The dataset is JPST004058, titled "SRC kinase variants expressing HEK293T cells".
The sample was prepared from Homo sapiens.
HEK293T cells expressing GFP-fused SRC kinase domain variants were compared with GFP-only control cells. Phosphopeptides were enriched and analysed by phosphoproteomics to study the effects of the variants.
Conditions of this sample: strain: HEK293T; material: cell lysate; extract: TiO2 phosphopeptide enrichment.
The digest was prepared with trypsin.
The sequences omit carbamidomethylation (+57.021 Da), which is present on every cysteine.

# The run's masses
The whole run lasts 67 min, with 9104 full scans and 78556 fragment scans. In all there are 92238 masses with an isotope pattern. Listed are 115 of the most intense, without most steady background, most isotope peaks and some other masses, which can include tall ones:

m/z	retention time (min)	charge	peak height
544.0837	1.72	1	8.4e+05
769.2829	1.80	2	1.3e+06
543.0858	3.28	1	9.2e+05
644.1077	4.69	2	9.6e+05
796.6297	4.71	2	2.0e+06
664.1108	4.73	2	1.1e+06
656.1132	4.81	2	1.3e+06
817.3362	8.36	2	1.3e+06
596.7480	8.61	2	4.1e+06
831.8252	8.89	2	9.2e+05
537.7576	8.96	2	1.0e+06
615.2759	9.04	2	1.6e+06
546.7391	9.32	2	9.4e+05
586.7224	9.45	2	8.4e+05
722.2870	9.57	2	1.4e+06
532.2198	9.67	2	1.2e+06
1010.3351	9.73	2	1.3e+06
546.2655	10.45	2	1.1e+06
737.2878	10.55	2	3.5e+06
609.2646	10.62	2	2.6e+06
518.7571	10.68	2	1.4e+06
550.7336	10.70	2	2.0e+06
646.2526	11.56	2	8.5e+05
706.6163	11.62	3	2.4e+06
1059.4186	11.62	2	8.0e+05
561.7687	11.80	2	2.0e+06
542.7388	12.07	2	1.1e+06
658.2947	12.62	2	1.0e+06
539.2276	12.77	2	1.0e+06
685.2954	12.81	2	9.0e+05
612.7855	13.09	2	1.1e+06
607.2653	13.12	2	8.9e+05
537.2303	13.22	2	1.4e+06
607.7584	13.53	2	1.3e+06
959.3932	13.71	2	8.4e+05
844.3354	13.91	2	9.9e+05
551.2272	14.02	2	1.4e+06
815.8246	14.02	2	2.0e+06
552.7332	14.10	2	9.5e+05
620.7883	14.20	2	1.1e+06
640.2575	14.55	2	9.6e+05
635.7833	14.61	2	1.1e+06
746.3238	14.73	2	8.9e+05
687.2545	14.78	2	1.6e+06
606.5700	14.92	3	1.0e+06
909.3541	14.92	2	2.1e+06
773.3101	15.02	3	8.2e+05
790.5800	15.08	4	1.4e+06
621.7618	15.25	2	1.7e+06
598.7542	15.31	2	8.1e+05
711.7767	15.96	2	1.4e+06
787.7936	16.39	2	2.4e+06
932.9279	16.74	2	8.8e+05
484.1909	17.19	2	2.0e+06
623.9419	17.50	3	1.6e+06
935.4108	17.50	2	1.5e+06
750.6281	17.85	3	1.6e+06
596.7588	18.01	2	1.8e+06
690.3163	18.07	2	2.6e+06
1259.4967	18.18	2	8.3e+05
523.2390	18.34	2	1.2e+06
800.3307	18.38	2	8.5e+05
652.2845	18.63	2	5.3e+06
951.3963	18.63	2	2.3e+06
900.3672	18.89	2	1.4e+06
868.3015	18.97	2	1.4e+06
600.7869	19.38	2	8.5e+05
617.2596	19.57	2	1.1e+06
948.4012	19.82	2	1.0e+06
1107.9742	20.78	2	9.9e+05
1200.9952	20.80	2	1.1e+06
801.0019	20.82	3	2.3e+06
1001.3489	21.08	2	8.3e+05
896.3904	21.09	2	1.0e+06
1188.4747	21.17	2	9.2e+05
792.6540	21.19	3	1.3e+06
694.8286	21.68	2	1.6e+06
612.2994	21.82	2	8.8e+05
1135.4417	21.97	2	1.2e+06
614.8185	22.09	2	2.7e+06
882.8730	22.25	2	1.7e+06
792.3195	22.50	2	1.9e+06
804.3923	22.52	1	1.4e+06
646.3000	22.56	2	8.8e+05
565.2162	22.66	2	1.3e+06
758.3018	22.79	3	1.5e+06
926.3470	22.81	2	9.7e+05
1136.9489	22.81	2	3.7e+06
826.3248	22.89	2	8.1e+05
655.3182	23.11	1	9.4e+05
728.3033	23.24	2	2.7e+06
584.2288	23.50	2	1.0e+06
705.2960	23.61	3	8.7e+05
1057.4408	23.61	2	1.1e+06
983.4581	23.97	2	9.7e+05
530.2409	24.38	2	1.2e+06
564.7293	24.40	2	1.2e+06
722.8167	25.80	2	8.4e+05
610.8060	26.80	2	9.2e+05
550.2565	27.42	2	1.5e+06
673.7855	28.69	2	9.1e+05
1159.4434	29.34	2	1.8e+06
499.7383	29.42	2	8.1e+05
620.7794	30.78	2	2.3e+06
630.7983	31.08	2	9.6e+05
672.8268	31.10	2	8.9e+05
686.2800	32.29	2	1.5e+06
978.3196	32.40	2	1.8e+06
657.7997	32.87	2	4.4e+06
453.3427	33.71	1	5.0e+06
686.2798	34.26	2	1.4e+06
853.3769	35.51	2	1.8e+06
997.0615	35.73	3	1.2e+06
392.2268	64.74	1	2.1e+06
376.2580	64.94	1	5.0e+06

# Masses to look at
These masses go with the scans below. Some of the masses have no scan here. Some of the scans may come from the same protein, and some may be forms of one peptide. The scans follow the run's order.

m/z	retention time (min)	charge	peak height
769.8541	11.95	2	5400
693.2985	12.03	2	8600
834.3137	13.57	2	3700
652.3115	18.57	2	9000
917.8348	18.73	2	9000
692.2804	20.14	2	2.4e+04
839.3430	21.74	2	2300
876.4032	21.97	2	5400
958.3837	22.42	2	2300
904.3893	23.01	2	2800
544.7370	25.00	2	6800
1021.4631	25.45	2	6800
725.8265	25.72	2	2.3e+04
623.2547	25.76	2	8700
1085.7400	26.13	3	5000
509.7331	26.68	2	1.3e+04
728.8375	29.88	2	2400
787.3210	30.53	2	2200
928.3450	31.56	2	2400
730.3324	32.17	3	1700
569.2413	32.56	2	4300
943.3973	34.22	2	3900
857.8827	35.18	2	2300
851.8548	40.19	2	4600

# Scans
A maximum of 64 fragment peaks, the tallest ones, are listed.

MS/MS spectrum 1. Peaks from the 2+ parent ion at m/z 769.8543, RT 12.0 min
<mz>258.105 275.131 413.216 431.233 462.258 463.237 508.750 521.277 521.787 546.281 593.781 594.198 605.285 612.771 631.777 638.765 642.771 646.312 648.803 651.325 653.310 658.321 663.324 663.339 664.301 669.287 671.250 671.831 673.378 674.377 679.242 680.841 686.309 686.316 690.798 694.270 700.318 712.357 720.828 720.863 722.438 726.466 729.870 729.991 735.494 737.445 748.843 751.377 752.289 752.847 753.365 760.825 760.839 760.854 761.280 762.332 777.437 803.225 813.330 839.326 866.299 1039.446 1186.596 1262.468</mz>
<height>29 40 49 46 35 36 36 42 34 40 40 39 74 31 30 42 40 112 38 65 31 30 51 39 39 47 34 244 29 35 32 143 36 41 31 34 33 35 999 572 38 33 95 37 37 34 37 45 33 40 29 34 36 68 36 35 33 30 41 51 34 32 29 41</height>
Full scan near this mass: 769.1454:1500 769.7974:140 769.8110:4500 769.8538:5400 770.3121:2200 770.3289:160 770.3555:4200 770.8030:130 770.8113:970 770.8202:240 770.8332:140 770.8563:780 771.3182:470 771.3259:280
Match: VGSAAPSRS(+79.97)PSETGR - 70%; else VGSAAPS(+79.97)RSPSETGR - 20%
The doubt is over which residue is modified.
From: Protein FAM8A1 (FAM8A1, Q9UBU6)
Ion assignments for the leading candidate: 720.86: p-H3PO4++ | 646.31: y6+ | 605.29: b13-H3PO4++ | 813.33: y7+ | 760.84: p-H2O++ | 612.77: y11++

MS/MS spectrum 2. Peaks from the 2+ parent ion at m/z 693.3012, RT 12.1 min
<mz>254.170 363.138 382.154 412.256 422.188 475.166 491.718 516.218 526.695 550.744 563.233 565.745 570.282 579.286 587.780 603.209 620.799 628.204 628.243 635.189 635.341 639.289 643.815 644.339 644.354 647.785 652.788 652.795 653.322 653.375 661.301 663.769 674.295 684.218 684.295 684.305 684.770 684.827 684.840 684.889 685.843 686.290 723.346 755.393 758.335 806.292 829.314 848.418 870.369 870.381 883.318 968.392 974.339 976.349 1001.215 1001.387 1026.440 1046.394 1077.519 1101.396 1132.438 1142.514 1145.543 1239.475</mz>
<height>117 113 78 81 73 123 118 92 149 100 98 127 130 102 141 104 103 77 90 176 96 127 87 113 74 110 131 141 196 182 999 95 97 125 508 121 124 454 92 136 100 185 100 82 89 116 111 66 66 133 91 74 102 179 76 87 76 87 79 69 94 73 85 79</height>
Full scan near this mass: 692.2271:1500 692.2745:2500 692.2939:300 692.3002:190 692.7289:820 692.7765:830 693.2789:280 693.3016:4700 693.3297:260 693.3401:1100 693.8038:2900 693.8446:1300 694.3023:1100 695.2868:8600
Match: RPM(+15.99)DGTY(+79.97)GPPAK - 90%
From: AT-rich interactive domain-containing protein 1A (ARID1A, O14497)
Ion assignments: 661.30: p-CH4SO++ | 684.30: p-H2O++ | 870.38: y8+ | 974.34: b8+ | 674.30: b6+ | 1132.44: y10+ | 516.22: b4+ | 412.26: y4+ | 1239.48: b11+ | 968.39: y9-NH3+

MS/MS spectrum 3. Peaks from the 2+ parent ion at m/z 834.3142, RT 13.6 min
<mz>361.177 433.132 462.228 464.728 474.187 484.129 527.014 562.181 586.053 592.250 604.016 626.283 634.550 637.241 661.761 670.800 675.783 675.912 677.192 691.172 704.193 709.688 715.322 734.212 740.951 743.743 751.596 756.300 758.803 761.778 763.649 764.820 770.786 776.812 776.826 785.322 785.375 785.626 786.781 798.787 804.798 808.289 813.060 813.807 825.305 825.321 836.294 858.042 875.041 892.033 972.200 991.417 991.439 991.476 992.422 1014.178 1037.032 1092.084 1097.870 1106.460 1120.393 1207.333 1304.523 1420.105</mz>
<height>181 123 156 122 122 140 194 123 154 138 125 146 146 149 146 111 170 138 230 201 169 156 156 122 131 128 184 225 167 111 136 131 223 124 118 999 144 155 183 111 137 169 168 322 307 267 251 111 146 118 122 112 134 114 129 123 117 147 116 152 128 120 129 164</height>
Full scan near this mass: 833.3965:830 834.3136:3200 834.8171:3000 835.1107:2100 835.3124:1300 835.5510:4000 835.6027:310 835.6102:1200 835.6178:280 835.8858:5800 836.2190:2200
Match: AGHS(+79.97)EN(+0.98)GVEEDTEGR - 60%
From: Opioid growth factor receptor (OGFR, Q9NZT2), if the peptide is right
Ion assignments: 785.32: p-H3PO4++ | 825.31: p-H2O++ | 677.19: b6+ | 361.18: y3+ | 462.23: y4+ | 1106.46: y10+ | 991.44: y9+ | 1304.52: y12-H3PO4+ | 433.13: b4+ | 734.21: b7+ | 761.78: y13-NH3++ | 798.79: y14++

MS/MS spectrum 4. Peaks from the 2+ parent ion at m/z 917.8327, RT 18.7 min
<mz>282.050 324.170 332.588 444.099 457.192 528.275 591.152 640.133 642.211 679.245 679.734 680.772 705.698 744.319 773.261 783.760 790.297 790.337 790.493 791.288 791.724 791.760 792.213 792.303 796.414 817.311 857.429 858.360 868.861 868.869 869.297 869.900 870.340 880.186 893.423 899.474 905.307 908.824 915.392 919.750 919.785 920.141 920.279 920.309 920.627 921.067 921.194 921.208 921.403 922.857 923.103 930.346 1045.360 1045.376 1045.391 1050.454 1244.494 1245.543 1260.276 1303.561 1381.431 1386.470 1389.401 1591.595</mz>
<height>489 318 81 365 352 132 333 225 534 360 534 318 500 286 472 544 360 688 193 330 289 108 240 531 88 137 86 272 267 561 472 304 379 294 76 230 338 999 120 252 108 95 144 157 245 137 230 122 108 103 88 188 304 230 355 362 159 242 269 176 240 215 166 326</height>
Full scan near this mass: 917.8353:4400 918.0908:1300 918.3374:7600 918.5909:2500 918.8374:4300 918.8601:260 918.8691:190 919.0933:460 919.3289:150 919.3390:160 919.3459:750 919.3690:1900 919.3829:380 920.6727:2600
Match: MSY(+79.97)EPNKDPY(+79.97)GSMR - 50%; else MSY(+79.97)EPNKDPYGS(+79.97)MR - 5%
The doubt is over which residue is modified.
From: AT-rich interactive domain-containing protein 1A (ARID1A, O14497), if the peptide is right
Ion assignments for the leading candidate: 908.82: p-H2O++ | 773.26: y6-NH3+ | 444.10: b3-H2O+ | 790.30: y6+ | 905.31: y7+ | 591.15: b4+ | 868.86: p-H3PO4++ | 1045.38: b8+ | 930.35: b7+ | 1244.49: y10+

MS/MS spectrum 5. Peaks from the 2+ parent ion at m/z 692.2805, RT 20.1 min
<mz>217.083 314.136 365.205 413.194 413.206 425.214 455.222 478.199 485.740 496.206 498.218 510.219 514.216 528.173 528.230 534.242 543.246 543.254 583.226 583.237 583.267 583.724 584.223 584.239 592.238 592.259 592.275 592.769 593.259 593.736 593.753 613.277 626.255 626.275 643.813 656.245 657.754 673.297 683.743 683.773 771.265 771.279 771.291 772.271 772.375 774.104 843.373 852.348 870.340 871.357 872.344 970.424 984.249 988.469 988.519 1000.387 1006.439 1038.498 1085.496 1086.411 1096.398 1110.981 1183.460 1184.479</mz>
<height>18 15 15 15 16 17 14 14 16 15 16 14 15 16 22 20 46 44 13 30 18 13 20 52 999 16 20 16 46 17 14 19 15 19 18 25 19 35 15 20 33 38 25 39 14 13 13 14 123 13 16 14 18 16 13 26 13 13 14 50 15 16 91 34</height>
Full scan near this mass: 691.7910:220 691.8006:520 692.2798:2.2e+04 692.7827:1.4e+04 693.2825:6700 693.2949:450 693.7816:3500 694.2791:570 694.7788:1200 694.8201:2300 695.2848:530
Match: AEPSEVDMNS(+79.97)PK - 90%
From: Nucleolar RNA helicase 2 (DDX21, Q9NR30)
Ion assignments: 592.24: y10++ | 870.34: y7+ | 1183.46: y10+ | 1086.41: y9+ | 543.25: y10-H3PO4++ | 771.28: y6+ | 673.30: y6-H3PO4+ | 583.24: y10-H2O++ | 656.25: y5+ | 528.23: internal PSEVD | 683.77: p-NH3++ | 613.28: b6+ | 217.08: internal SE | 314.14: internal EPS | 514.22: b5+ | 496.21: b5-H2O+ | 772.38: y7-H3PO4+ | 852.35: y7-H2O+ | 1085.50: y10-H3PO4+ | 583.72: y10-NH3++

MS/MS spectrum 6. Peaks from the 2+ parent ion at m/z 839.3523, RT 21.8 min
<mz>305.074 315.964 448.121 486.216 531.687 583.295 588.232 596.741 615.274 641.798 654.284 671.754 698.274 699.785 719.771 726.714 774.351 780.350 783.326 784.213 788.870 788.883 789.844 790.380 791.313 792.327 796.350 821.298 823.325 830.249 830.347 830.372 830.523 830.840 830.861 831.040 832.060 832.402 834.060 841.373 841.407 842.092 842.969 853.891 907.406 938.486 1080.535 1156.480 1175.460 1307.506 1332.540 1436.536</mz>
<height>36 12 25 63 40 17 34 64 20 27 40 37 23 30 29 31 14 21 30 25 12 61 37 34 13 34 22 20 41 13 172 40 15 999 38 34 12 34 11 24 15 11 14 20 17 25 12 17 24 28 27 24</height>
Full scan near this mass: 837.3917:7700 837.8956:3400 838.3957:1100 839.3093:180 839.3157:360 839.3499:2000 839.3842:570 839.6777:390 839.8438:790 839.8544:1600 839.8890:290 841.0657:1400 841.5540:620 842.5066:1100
Match: QLEDLSY(+79.97)CREER - 85%
From: Nuclear pore complex protein Nup88 (NUP88, Q99567)
Ion assignments: 830.84: p-NH3++ | 830.35: p-H2O++ | 596.74: y8++ | 486.22: b4+ | 531.69: y7-NH3++ | 588.23: y8-NH3++ | 1307.51: y9+ | 1436.54: y10+ | 1175.46: y8-NH3+

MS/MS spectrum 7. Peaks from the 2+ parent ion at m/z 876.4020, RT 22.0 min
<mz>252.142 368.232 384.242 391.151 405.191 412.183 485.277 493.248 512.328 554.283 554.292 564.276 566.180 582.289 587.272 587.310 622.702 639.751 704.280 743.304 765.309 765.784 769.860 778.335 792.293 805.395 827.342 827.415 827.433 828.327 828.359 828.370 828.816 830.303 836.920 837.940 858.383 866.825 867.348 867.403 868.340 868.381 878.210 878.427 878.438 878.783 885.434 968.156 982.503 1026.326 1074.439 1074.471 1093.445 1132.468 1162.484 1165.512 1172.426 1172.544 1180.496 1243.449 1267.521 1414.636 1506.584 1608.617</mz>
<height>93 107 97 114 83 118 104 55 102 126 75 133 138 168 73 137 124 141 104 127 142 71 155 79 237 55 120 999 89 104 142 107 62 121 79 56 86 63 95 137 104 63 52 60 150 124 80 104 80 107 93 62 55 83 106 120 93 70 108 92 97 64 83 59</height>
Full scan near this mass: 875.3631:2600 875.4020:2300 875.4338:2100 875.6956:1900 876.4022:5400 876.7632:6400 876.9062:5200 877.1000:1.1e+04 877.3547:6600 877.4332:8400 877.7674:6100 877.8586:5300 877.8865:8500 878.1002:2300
Match: RVTN(+0.98)DISPES(+79.97)SPGVGR - 35%
From: Pericentriolar material 1 protein (PCM1, Q15154), if the peptide is right
Ion assignments: 827.42: p-H3PO4++ | 867.40: p-H2O++ | 1165.51: y11+ | 1180.50: b10+ | 1162.48: b10-H2O+ | 485.28: y5+ | 868.34: y8+ | 1267.52: b11+ | 554.29: y6-H2O+ | 587.27: b5+

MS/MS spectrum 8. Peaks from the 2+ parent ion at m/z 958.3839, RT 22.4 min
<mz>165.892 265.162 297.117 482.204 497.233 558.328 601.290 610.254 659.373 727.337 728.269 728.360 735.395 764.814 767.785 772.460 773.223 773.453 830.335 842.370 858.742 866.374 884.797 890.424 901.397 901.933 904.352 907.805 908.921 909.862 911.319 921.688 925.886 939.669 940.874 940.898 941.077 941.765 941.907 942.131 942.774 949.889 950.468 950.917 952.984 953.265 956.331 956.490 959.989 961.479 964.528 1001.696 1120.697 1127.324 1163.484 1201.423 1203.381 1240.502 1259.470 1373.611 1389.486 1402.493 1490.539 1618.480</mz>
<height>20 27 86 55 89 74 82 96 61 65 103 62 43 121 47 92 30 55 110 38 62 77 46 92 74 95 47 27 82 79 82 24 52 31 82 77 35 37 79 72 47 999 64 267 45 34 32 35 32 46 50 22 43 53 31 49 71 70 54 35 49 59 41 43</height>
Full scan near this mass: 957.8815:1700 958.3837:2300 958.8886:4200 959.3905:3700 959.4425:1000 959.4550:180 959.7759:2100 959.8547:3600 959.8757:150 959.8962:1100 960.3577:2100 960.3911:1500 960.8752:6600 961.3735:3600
Match: unknown

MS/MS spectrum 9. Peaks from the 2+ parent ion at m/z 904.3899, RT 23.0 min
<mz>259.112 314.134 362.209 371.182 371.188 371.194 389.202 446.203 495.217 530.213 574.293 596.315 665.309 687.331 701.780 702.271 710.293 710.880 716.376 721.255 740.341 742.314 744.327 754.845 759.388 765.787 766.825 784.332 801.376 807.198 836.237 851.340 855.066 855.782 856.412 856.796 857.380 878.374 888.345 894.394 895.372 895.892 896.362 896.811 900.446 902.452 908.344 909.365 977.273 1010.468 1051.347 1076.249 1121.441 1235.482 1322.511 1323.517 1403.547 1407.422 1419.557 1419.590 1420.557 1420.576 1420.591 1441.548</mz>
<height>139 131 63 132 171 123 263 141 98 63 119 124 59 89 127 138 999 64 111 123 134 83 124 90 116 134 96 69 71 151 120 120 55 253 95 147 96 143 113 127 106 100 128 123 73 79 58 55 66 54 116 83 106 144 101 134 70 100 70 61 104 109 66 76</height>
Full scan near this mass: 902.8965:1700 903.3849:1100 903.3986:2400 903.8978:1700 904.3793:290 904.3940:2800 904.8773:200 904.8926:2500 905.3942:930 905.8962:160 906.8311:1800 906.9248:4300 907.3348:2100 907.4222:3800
Match: SSTIPSNNVY(+79.97)SGGSMAR - 99%
From: Serine/threonine-protein kinase MARK1 (MARK1, Q9P0L2)
Ion assignments: 710.29: y13++ | 389.20: b4+ | 1235.48: y11+ | 1323.52: y12+ isotope | 701.78: y13-NH3++ | 371.19: b4-H2O+ | 895.37: p-H2O++ | 1121.44: y10+ | 1420.56: y13+ isotope | 1322.51: y12+ | 895.89: p-NH3++ | 766.83: y14++ | 687.33: b7+ | 900.45: b9+ | 801.38: b8+ | 1419.56: y13+ | 784.33: b8-NH3+ | 665.31: y7+ | 908.34: y8+

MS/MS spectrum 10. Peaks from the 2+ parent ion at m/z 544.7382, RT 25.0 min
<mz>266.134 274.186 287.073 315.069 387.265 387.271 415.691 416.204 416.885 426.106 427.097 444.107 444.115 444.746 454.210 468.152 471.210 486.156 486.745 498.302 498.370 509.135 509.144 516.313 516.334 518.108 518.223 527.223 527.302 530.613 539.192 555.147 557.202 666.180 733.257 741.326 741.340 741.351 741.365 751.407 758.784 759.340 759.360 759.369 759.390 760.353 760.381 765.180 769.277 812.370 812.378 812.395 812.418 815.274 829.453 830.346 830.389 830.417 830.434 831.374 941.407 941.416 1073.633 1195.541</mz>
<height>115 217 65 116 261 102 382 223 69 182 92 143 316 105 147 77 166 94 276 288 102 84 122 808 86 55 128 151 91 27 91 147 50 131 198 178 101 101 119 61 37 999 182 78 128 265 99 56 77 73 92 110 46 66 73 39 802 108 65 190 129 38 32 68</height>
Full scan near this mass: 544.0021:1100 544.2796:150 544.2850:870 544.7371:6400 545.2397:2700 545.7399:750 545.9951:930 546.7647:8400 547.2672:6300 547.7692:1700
Match: EEAY(+79.97)ELVR - 99%
From: N-alpha-acetyltransferase 15, NatA auxiliary subunit (NAA15, Q9BXJ9)
Ion assignments: 759.34: y5+ | 516.31: y4+ | 830.39: y6+ | 415.69: y6++ | 444.12: internal EAY(+79.97) | 498.30: y4-H2O+ | 274.19: y2+ | 426.11: internal EAY(+79.97)-H2O | 471.21: y7-H2O++ | 555.15: b4-H2O+ | 387.27: y3+ | 741.34: y5-H2O+ | 812.37: y6-H2O+ | 815.27: b6+ | 557.20: internal AY(+79.97)EL | 941.42: y7-H2O+

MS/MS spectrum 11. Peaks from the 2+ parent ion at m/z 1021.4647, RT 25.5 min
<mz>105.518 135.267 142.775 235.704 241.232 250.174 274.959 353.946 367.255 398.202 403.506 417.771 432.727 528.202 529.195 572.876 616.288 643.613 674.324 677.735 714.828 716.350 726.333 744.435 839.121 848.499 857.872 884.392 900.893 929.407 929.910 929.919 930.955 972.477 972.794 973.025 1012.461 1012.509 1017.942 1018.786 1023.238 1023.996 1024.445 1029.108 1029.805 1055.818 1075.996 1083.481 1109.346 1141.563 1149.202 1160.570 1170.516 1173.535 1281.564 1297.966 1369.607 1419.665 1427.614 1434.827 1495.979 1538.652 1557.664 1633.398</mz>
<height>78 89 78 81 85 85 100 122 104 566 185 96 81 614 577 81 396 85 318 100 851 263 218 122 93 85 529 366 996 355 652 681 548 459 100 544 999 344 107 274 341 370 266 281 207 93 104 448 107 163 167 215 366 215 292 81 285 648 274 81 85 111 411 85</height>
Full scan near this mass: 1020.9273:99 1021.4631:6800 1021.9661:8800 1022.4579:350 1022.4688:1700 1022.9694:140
Match: AIGSASEGAQSSLQEVY(+79.97)HK - 90%
From: Proteasome subunit alpha type-5 (PSMA5, P28066)
Ion assignments: 1012.46: p-H2O++ | 900.89: y16++ | 929.91: y17++ isotope | 972.48: p-H3PO4++ | 1083.48: y8+ | 616.29: b7+ | 1170.52: y9+ | 929.41: y17++ | 1281.56: y10-NH3+ | 1369.61: y11+ | 726.33: b9-H2O+ | 1538.65: y13-NH3+

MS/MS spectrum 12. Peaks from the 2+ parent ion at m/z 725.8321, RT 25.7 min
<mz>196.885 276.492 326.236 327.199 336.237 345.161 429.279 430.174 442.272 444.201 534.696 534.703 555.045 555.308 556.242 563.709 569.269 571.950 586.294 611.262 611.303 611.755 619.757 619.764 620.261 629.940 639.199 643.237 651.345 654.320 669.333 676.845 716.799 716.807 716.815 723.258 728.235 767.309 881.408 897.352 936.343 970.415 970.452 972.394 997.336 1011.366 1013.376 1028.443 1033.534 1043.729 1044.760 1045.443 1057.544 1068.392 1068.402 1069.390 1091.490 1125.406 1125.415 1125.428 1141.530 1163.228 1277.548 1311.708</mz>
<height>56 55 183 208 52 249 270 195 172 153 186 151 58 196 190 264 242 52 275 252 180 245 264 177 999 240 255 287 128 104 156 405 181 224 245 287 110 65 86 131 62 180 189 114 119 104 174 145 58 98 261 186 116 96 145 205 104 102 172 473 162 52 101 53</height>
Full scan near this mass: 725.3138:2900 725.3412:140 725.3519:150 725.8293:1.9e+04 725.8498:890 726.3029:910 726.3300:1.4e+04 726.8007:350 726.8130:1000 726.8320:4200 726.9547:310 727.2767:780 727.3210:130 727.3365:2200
Match: VLIGGDET(+79.97)PEGQR - 99%
From: UDP-glucose 6-dehydrogenase (UGDH, O60701)
Ion assignments: 676.85: p-H3PO4++ | 586.29: y5+ | 619.76: y11++ | 716.82: p-H2O++ | 569.27: y5-NH3+ | 555.31: b6+ | 970.42: y9-H3PO4+ | 1125.42: y10+ | 669.33: y6-H3PO4+ | 534.70: y9++ | 1068.40: y9+ | 1011.37: y8+ | 767.31: y6+

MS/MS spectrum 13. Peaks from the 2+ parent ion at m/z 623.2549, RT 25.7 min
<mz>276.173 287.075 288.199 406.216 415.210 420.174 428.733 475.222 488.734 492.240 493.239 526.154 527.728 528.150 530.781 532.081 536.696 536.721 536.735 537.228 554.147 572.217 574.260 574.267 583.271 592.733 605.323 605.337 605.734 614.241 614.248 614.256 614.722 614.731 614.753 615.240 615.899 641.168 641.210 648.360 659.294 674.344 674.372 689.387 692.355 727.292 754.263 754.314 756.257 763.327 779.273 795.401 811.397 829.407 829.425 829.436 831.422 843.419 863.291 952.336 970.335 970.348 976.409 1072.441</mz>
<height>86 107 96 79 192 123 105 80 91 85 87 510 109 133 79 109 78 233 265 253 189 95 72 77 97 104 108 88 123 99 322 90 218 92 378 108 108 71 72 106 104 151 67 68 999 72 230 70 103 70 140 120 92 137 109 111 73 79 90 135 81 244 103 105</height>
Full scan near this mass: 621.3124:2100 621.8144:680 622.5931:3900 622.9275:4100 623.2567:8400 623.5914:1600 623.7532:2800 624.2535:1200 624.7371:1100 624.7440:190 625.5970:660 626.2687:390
Match: (+42.01)-MY(+79.97)HSLSETR - 99%
From: TBC1 domain family member 5 (TBC1D5, Q92609)
Ion assignments: 692.36: y6+ | 526.15: a3+ | 614.25: p-H2O++ | 536.72: y8++ | 754.26: b5+ | 415.21: y7++ | 554.15: b3+ | 674.34: y6-H2O+ | 605.32: y5+ | 1072.44: y8+ | 614.73: p-NH3++ | 811.40: y7-H2O+ | 492.24: y4+ | 970.34: b7+ | 574.27: p-H3PO4++

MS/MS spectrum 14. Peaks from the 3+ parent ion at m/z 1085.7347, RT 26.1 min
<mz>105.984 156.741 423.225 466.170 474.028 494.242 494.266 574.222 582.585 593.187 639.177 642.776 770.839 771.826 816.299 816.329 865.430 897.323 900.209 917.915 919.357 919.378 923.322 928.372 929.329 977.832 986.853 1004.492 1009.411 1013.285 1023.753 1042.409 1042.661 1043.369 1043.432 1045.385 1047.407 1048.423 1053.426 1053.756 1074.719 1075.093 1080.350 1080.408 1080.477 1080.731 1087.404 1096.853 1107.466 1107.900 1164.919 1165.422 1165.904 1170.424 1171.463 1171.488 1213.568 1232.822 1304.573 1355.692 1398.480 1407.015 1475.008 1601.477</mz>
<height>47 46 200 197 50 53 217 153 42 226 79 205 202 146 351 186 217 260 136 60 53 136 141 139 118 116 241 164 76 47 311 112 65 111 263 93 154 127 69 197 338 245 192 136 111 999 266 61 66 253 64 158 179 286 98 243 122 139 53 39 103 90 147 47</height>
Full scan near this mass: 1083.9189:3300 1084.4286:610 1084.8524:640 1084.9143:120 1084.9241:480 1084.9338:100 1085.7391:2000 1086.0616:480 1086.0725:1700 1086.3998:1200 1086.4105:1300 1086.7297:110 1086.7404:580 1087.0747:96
Match: EGQEENETCS(+79.97)GGNENQELQDGCSEAFEK - 45%; else EGQEENET(+79.97)CSGGNENQELQDGCSEAFEK - 10%
The doubt is over which residue is modified.
From: Elongation factor-like GTPase 1 (EFL1, Q7Z2Z2), if the peptide is right
Ion assignments for the leading candidate: 816.30: b7+ | 494.27: y4+ | 770.84: y13++ | 423.23: y3+ | 1042.41: y9+ | 1171.46: y21-H3PO4++ | 1601.48: b14+

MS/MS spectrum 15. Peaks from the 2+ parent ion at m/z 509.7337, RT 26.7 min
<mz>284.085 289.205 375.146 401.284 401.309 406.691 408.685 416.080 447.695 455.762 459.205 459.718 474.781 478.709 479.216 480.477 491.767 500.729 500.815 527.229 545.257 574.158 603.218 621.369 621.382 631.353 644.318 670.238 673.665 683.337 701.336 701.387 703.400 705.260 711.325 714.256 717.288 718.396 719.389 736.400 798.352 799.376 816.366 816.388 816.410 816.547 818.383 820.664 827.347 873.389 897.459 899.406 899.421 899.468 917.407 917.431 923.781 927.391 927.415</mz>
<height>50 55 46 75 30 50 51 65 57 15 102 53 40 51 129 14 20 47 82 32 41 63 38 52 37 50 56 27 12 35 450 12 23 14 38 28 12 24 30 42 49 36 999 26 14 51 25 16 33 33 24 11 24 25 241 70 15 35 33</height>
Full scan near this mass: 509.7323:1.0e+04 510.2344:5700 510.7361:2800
Match: TTDGY(+79.97)LLR - 99%
From: Small ribosomal subunit protein eS1 (RPS3A, P61247)
Ion assignments: 816.37: y6+ | 701.34: y5+ | 917.41: y7+ | 459.21: y7++ | 401.28: y3+ | 416.08: internal DGY(+79.97) | 644.32: y4+ | 408.69: y6++ | 798.35: y6-H2O+ | 500.73: p-H2O++ | 375.15: b4+ | 899.41: y7-H2O+

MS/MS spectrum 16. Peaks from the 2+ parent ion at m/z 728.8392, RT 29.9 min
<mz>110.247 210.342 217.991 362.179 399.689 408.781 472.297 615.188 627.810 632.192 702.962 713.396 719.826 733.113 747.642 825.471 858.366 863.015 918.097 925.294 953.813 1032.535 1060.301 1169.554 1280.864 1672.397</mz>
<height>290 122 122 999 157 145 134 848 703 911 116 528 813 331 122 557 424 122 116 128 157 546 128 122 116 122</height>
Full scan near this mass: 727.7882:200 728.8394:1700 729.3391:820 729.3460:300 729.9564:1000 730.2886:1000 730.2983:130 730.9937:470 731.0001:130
Match: SDSY(+79.97)VLLEHSVK - 85%
From: Anaphase-promoting complex subunit 5 (ANAPC5, Q9UJX4)
Ion assignments: 632.19: b5+ | 719.83: p-H2O++ | 627.81: y10++ | 825.47: y7+ | 858.37: b7+

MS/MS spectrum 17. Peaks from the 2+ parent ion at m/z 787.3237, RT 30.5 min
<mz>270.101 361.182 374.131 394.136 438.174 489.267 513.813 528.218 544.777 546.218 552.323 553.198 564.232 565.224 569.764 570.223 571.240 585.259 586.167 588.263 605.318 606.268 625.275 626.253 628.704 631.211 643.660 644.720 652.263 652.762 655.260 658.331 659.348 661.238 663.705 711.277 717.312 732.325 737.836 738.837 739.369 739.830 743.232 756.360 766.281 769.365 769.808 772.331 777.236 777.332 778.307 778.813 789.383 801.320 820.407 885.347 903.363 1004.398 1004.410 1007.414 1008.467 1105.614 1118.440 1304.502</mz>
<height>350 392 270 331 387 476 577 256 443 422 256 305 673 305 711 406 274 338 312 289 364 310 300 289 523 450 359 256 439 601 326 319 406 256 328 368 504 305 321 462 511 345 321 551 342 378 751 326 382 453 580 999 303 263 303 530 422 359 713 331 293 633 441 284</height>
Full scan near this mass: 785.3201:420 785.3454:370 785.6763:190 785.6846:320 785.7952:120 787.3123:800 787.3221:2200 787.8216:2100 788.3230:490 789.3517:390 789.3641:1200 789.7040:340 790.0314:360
Match: GPDWNTELY(+79.97)NER - 90%
From: Phosphorylase b kinase regulatory subunit alpha, skeletal muscle isoform (PHKA1, P46020)
Ion assignments: 778.81: p-NH3++ | 1004.41: y7+ | 652.76: y9++ | 778.31: p-H2O++ | 885.35: y6-H2O+ | 1118.44: y8+ | 903.36: y6+ | 570.22: b5+ | 438.17: b4-H2O+ | 553.20: b5-NH3+ | 661.24: y4+

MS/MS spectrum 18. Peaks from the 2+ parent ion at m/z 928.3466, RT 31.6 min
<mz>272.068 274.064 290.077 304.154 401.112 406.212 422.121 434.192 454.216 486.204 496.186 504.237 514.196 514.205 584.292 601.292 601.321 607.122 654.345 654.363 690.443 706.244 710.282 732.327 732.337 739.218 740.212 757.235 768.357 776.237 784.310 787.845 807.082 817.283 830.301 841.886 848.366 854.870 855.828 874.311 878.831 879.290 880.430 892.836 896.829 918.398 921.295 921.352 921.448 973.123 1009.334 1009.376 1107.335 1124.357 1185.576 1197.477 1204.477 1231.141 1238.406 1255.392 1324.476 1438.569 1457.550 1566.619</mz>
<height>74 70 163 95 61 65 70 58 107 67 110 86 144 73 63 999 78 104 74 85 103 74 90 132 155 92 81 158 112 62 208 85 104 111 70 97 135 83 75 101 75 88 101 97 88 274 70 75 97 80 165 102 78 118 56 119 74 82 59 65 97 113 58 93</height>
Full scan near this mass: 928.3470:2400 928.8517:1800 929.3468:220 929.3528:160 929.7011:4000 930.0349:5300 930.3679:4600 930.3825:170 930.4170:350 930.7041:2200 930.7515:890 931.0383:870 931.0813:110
Match: ECEIY(+79.97)YADMPAEER - 70%; else ECEIYY(+79.97)ADMPAEER - 25%
The doubt is over which residue is modified.
From: DNA endonuclease RBBP8 (RBBP8, Q99708)
Ion assignments for the leading candidate: 601.29: y5+ | 918.40: y8+ | 1009.33: b7+ | 290.08: b2+ | 757.24: b5-H2O+ | 732.34: y6+ | 514.20: b4-H2O+ | 1124.36: b8+ | 1324.48: y10+ | 1566.62: y12+ | 710.28: y11-H2O++ | 504.24: y4+ | 272.07: b2-H2O+ | 1255.39: b9+ | 401.11: b3-H2O+

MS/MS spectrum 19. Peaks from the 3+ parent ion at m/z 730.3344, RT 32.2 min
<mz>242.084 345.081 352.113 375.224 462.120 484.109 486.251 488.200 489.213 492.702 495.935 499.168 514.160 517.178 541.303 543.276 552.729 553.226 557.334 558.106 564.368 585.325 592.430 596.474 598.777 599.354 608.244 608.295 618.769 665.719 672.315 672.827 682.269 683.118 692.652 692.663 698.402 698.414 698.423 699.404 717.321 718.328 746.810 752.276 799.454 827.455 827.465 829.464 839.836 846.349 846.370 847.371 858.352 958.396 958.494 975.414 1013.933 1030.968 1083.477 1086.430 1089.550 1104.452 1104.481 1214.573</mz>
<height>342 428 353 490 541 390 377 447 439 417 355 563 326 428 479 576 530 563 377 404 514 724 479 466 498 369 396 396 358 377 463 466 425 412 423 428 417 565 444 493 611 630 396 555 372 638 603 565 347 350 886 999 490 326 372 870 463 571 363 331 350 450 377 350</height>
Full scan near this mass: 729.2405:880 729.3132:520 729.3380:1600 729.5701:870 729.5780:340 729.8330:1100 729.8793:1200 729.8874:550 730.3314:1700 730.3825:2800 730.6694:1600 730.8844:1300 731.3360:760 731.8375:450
Match: KVEEVLEEEEEEY(+79.97)VVEK - 99%
From: Chromobox protein homolog 1 (CBX1, P83916)
Ion assignments: 846.37: y6+ | 975.41: y7+ | 585.33: b5+ | 827.46: b7+ | 717.32: y5+ | 543.28: b9++ | 698.41: b6+ | 553.23: y8++ isotope | 552.73: y8++ | 598.78: b10-H2O++ | 375.22: y3+ | 858.35: b13++ | 672.32: b11++ | 1104.45: y8+ | 488.20: y7++ | 517.18: internal EEEE | 608.24: y9-H2O++ | 486.25: b4+ | 799.45: a7+ | 1214.57: b10+ | 1086.43: y8-H2O+ | 958.40: y7-NH3+

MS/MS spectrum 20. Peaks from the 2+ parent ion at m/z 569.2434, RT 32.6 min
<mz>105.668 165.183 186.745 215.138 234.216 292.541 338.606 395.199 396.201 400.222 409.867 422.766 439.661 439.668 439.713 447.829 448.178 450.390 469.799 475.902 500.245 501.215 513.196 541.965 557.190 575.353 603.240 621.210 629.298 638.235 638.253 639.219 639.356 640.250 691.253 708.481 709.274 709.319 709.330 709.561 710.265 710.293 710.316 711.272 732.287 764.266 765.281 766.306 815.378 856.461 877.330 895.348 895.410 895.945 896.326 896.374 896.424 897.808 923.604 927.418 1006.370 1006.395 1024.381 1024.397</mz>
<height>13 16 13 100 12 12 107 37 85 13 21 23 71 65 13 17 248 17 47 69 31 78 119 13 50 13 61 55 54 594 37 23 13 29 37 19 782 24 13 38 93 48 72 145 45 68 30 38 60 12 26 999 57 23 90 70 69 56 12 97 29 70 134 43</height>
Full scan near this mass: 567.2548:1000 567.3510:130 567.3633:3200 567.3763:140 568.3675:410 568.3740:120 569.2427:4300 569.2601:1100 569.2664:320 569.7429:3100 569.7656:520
Match: LEWAY(+79.97)GYR - 80%; else LEWAYGY(+79.97)R - 20%
The doubt is over which residue is modified.
From: Echinoderm microtubule-associated protein-like 4 (EML4, Q9HC35)
Ion assignments for the leading candidate: 895.35: y6+ | 709.27: y5+ | 638.24: y4+ | 448.18: y6++ | 215.14: a2+ | 439.67: y6-NH3++ | 621.21: y4-NH3+ | 1024.40: y7+ | 395.20: y3+ | 500.25: b4+ | 1006.37: y7-H2O+

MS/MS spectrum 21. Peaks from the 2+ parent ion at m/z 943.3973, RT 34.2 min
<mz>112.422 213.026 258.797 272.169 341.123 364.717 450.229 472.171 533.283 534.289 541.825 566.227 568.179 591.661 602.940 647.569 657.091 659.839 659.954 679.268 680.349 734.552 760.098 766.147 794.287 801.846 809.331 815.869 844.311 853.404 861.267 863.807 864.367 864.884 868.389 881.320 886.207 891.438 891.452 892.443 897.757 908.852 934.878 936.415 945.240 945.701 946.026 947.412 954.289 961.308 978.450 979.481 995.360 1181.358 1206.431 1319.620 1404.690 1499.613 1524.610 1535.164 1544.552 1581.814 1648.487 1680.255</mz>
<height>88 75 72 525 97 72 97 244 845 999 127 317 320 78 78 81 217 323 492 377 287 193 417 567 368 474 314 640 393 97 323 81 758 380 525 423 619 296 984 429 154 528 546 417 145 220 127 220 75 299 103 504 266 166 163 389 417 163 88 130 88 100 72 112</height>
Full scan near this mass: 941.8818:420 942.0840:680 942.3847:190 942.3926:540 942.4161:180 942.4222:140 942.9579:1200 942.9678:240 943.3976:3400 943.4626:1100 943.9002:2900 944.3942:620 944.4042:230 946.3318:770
Match: SANNT(+79.97)PENSPNFPNFR - 60%; else S(+79.97)ANNTPENSPNFPNFR - 20%; else SANNTPENS(+79.97)PNFPNFR - 5%
The doubt is over which residue is modified.
From: Bromodomain adjacent to zinc finger domain protein 1A (BAZ1A, Q9NRL2)
Ion assignments for the leading candidate: 891.45: y7+ | 533.28: y4+ | 864.37: y14++ | 934.88: p-NH3++ | 794.29: b7+ | 568.18: b5+ | 680.35: y5+ | 995.36: b9+ | 1206.43: b11+ | 1499.61: y12+

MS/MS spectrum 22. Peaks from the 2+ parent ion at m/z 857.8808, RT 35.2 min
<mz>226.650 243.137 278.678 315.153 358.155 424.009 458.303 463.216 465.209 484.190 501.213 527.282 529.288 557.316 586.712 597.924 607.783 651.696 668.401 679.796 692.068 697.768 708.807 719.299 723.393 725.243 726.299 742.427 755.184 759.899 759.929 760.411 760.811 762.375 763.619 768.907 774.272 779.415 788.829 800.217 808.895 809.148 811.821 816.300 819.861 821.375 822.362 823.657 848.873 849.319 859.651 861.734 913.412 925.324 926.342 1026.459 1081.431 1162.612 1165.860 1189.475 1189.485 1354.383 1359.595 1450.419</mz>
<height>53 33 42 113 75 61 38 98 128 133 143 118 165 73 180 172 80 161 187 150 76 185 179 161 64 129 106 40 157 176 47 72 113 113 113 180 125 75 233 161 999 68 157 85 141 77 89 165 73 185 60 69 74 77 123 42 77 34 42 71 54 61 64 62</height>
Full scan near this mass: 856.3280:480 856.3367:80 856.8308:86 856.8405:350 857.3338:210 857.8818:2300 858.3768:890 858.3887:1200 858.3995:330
Match: GEIGGLSLS(+79.97)PS(+79.97)PERR - 75%; else GEIGGLS(+79.97)LSPS(+79.97)PERR - 15%
The doubt is over which residue is modified.
From: Scavenger receptor class F member 2 (SCARF2, Q96GP6)
Ion assignments for the leading candidate: 808.90: p-H3PO4++ | 679.80: y11++ | 527.28: b6+ | 821.38: y6+ | 557.32: y4+ | 848.87: p-H2O++ | 723.39: y6-H3PO4+

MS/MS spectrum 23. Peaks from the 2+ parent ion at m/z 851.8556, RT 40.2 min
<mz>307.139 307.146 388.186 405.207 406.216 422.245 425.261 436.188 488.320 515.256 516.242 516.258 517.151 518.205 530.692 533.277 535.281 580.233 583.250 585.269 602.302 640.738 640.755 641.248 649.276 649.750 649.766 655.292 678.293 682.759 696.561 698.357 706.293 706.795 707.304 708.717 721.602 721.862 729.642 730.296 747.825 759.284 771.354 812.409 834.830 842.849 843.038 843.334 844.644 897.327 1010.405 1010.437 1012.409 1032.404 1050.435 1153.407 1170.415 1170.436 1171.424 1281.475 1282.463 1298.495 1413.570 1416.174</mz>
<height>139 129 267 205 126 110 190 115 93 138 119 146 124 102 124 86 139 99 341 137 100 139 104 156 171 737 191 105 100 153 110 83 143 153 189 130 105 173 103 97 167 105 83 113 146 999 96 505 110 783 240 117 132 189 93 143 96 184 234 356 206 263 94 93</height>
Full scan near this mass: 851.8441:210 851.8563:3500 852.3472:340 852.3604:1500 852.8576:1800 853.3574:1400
Match: QYIQCLY(+79.97)AFECK - 99%
From: AT-rich interactive domain-containing protein 1A (ARID1A, O14497)
Ion assignments: 842.85: p-H2O++ | 897.33: y6+ | 649.75: y9++ | 843.33: p-NH3++ | 1281.48: y9-NH3+ | 583.25: y4+ | 388.19: b3-NH3+ | 1298.50: y9+ | 1010.41: y7+ | 405.21: b3+ | 1032.40: b7-NH3+ | 1170.44: y8+ | 641.25: y9-NH3++ | 706.80: y10++ isotope | 706.29: y10++ | 1153.41: y8-NH3+ | 640.74: y9-H2O++ | 515.26: b4-H2O+ | 307.15: y2+ | 517.15: internal CLY(+79.97) | 516.24: b4-NH3+ | 436.19: y3+ | 533.28: b4+

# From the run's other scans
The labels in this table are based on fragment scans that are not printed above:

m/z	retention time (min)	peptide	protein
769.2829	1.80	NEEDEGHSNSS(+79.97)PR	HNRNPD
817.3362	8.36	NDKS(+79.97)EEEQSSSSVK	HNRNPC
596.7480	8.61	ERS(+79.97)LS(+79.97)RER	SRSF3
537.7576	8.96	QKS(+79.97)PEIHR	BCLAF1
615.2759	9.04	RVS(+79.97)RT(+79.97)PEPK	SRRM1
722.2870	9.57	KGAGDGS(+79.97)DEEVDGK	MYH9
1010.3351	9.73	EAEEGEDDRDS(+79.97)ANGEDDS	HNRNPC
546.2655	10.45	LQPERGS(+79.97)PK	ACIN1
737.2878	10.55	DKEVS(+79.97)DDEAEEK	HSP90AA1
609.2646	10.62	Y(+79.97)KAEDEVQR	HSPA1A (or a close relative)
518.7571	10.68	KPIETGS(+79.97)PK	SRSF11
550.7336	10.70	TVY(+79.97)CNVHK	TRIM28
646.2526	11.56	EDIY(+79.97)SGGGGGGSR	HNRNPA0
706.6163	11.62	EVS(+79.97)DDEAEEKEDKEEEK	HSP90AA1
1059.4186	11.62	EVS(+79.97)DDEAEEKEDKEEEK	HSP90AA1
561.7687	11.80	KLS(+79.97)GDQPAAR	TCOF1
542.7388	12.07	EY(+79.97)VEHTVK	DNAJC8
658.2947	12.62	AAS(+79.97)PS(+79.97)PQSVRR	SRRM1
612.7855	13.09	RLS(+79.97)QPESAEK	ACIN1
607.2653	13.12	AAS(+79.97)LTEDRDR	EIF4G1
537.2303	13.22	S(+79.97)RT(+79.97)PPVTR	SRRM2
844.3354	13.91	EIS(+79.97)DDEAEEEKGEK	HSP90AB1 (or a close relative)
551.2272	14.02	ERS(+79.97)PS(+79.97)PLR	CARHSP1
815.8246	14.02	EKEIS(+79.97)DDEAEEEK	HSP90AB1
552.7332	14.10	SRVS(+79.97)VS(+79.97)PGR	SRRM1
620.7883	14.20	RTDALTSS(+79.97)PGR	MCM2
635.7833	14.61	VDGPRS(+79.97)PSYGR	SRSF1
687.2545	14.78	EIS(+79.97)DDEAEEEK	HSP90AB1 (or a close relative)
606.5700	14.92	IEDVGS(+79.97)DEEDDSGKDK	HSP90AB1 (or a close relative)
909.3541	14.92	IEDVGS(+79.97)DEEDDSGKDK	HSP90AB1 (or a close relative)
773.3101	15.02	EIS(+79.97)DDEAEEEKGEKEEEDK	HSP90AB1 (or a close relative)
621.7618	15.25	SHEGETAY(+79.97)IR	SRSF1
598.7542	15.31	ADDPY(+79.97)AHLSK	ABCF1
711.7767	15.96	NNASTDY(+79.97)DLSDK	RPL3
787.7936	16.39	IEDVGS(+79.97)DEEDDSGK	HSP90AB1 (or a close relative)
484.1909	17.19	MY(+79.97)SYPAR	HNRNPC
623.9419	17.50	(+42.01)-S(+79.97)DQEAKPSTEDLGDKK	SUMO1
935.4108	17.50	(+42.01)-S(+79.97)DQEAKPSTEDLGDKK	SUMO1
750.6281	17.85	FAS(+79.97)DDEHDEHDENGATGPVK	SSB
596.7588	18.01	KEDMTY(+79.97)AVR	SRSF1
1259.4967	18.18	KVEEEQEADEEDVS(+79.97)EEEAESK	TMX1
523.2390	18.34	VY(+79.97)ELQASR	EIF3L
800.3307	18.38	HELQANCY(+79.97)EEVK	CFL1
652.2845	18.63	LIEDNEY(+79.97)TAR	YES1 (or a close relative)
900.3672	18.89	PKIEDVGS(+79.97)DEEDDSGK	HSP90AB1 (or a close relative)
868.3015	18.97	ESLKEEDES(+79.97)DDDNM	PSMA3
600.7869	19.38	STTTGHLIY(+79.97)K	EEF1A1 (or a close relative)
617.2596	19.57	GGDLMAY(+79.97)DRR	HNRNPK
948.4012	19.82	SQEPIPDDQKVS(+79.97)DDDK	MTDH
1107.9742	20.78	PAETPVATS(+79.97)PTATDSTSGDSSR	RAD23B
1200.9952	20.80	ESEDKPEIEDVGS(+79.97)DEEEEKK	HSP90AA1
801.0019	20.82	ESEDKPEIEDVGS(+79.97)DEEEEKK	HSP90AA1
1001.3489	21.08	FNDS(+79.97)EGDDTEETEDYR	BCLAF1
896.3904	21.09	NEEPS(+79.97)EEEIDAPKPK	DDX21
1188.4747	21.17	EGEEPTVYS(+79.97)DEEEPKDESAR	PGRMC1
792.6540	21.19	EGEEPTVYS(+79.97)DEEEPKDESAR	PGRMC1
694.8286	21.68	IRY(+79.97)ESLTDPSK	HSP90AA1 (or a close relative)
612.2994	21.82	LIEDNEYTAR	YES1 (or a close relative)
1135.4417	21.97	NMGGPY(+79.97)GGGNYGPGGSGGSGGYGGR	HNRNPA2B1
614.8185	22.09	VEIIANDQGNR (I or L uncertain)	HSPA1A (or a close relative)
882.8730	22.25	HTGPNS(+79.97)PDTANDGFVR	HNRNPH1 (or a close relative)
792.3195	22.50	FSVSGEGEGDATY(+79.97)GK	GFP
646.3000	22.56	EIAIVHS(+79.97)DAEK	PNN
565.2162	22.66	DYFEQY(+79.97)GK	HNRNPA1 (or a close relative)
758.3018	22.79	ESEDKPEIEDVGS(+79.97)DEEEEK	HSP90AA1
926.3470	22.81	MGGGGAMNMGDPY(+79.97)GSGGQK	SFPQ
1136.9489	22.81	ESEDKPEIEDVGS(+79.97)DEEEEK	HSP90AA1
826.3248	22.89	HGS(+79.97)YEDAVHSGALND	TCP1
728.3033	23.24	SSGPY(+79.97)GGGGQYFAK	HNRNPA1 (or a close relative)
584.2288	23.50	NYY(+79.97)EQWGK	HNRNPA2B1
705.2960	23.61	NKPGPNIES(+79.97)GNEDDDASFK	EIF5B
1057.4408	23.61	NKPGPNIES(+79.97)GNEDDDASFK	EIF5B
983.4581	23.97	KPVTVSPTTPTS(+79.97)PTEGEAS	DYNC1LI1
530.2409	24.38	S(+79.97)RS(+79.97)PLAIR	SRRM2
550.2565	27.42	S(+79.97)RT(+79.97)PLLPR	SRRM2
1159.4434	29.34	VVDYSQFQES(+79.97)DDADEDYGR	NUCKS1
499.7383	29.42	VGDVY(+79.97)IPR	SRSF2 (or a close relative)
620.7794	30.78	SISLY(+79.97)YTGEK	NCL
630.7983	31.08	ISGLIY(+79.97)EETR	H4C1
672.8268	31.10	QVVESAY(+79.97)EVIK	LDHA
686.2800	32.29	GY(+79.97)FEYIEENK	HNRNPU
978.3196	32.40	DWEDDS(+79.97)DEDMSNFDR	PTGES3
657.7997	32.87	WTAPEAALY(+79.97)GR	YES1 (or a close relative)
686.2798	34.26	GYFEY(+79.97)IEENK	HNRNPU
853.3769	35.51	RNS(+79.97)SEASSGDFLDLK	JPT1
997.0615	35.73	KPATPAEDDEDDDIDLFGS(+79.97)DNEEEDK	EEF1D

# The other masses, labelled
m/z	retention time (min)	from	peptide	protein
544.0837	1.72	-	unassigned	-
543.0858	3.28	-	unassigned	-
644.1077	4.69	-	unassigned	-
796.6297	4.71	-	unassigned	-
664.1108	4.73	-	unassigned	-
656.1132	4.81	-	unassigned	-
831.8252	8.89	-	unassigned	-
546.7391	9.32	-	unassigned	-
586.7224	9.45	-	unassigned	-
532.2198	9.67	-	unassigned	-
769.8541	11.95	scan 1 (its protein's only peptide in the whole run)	VGSAAPSRS(+79.97)PSETGR (site uncertain)	FAM8A1 (rests on one peptide)
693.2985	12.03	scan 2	RPM(+15.99)DGTY(+79.97)GPPAK	ARID1A
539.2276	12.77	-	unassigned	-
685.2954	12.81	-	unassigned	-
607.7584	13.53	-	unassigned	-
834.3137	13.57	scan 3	AGHS(+79.97)EN(+0.98)GVEEDTEGR (uncertain)	OGFR, if the peptide is right
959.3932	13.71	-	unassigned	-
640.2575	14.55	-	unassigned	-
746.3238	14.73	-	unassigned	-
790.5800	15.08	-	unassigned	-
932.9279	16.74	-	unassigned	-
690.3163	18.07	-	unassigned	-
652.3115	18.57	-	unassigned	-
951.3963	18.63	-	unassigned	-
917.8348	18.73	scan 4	MSY(+79.97)EPNKDPY(+79.97)GSMR (uncertain)	ARID1A, if the peptide is right
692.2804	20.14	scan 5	AEPSEVDMNS(+79.97)PK	DDX21
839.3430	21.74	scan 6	QLEDLSY(+79.97)CREER	NUP88
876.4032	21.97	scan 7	RVTN(+0.98)DISPES(+79.97)SPGVGR (only a guess)	PCM1, if the peptide is right
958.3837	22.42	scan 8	unassigned	-
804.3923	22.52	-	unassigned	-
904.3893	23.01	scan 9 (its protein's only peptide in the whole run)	SSTIPSNNVY(+79.97)SGGSMAR	MARK1 (rests on one peptide)
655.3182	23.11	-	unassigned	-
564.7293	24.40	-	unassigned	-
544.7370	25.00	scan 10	EEAY(+79.97)ELVR	NAA15
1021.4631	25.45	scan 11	AIGSASEGAQSSLQEVY(+79.97)HK	PSMA5
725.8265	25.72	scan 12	VLIGGDET(+79.97)PEGQR	UGDH
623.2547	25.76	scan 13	(+42.01)-MY(+79.97)HSLSETR	TBC1D5
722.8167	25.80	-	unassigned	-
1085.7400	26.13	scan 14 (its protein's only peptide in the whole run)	EGQEENETCS(+79.97)GGNENQELQDGCSEAFEK (only a guess)	EFL1, if the peptide is right (rests on one peptide)
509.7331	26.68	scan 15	TTDGY(+79.97)LLR	RPS3A
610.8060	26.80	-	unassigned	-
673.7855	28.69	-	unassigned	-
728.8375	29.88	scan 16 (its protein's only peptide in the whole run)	SDSY(+79.97)VLLEHSVK	ANAPC5 (rests on one peptide)
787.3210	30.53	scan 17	GPDWNTELY(+79.97)NER	PHKA1
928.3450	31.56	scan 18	ECEIY(+79.97)YADMPAEER (site uncertain)	RBBP8
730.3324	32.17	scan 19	KVEEVLEEEEEEY(+79.97)VVEK	CBX1
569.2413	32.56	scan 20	LEWAY(+79.97)GYR (site uncertain)	EML4
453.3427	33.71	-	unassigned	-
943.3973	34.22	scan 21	SANNT(+79.97)PENSPNFPNFR (site uncertain)	BAZ1A
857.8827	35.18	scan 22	GEIGGLSLS(+79.97)PS(+79.97)PERR (site uncertain)	SCARF2
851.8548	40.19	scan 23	QYIQCLY(+79.97)AFECK	ARID1A
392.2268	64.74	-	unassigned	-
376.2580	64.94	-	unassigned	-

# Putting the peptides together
- Scans 2 and 23: 2 peptides of AT-rich interactive domain-containing protein 1A (ARID1A, O14497). These scans cover residues 1095-1106 and 1371-1382 of its 2285 residues. Scan 4 may belong here too.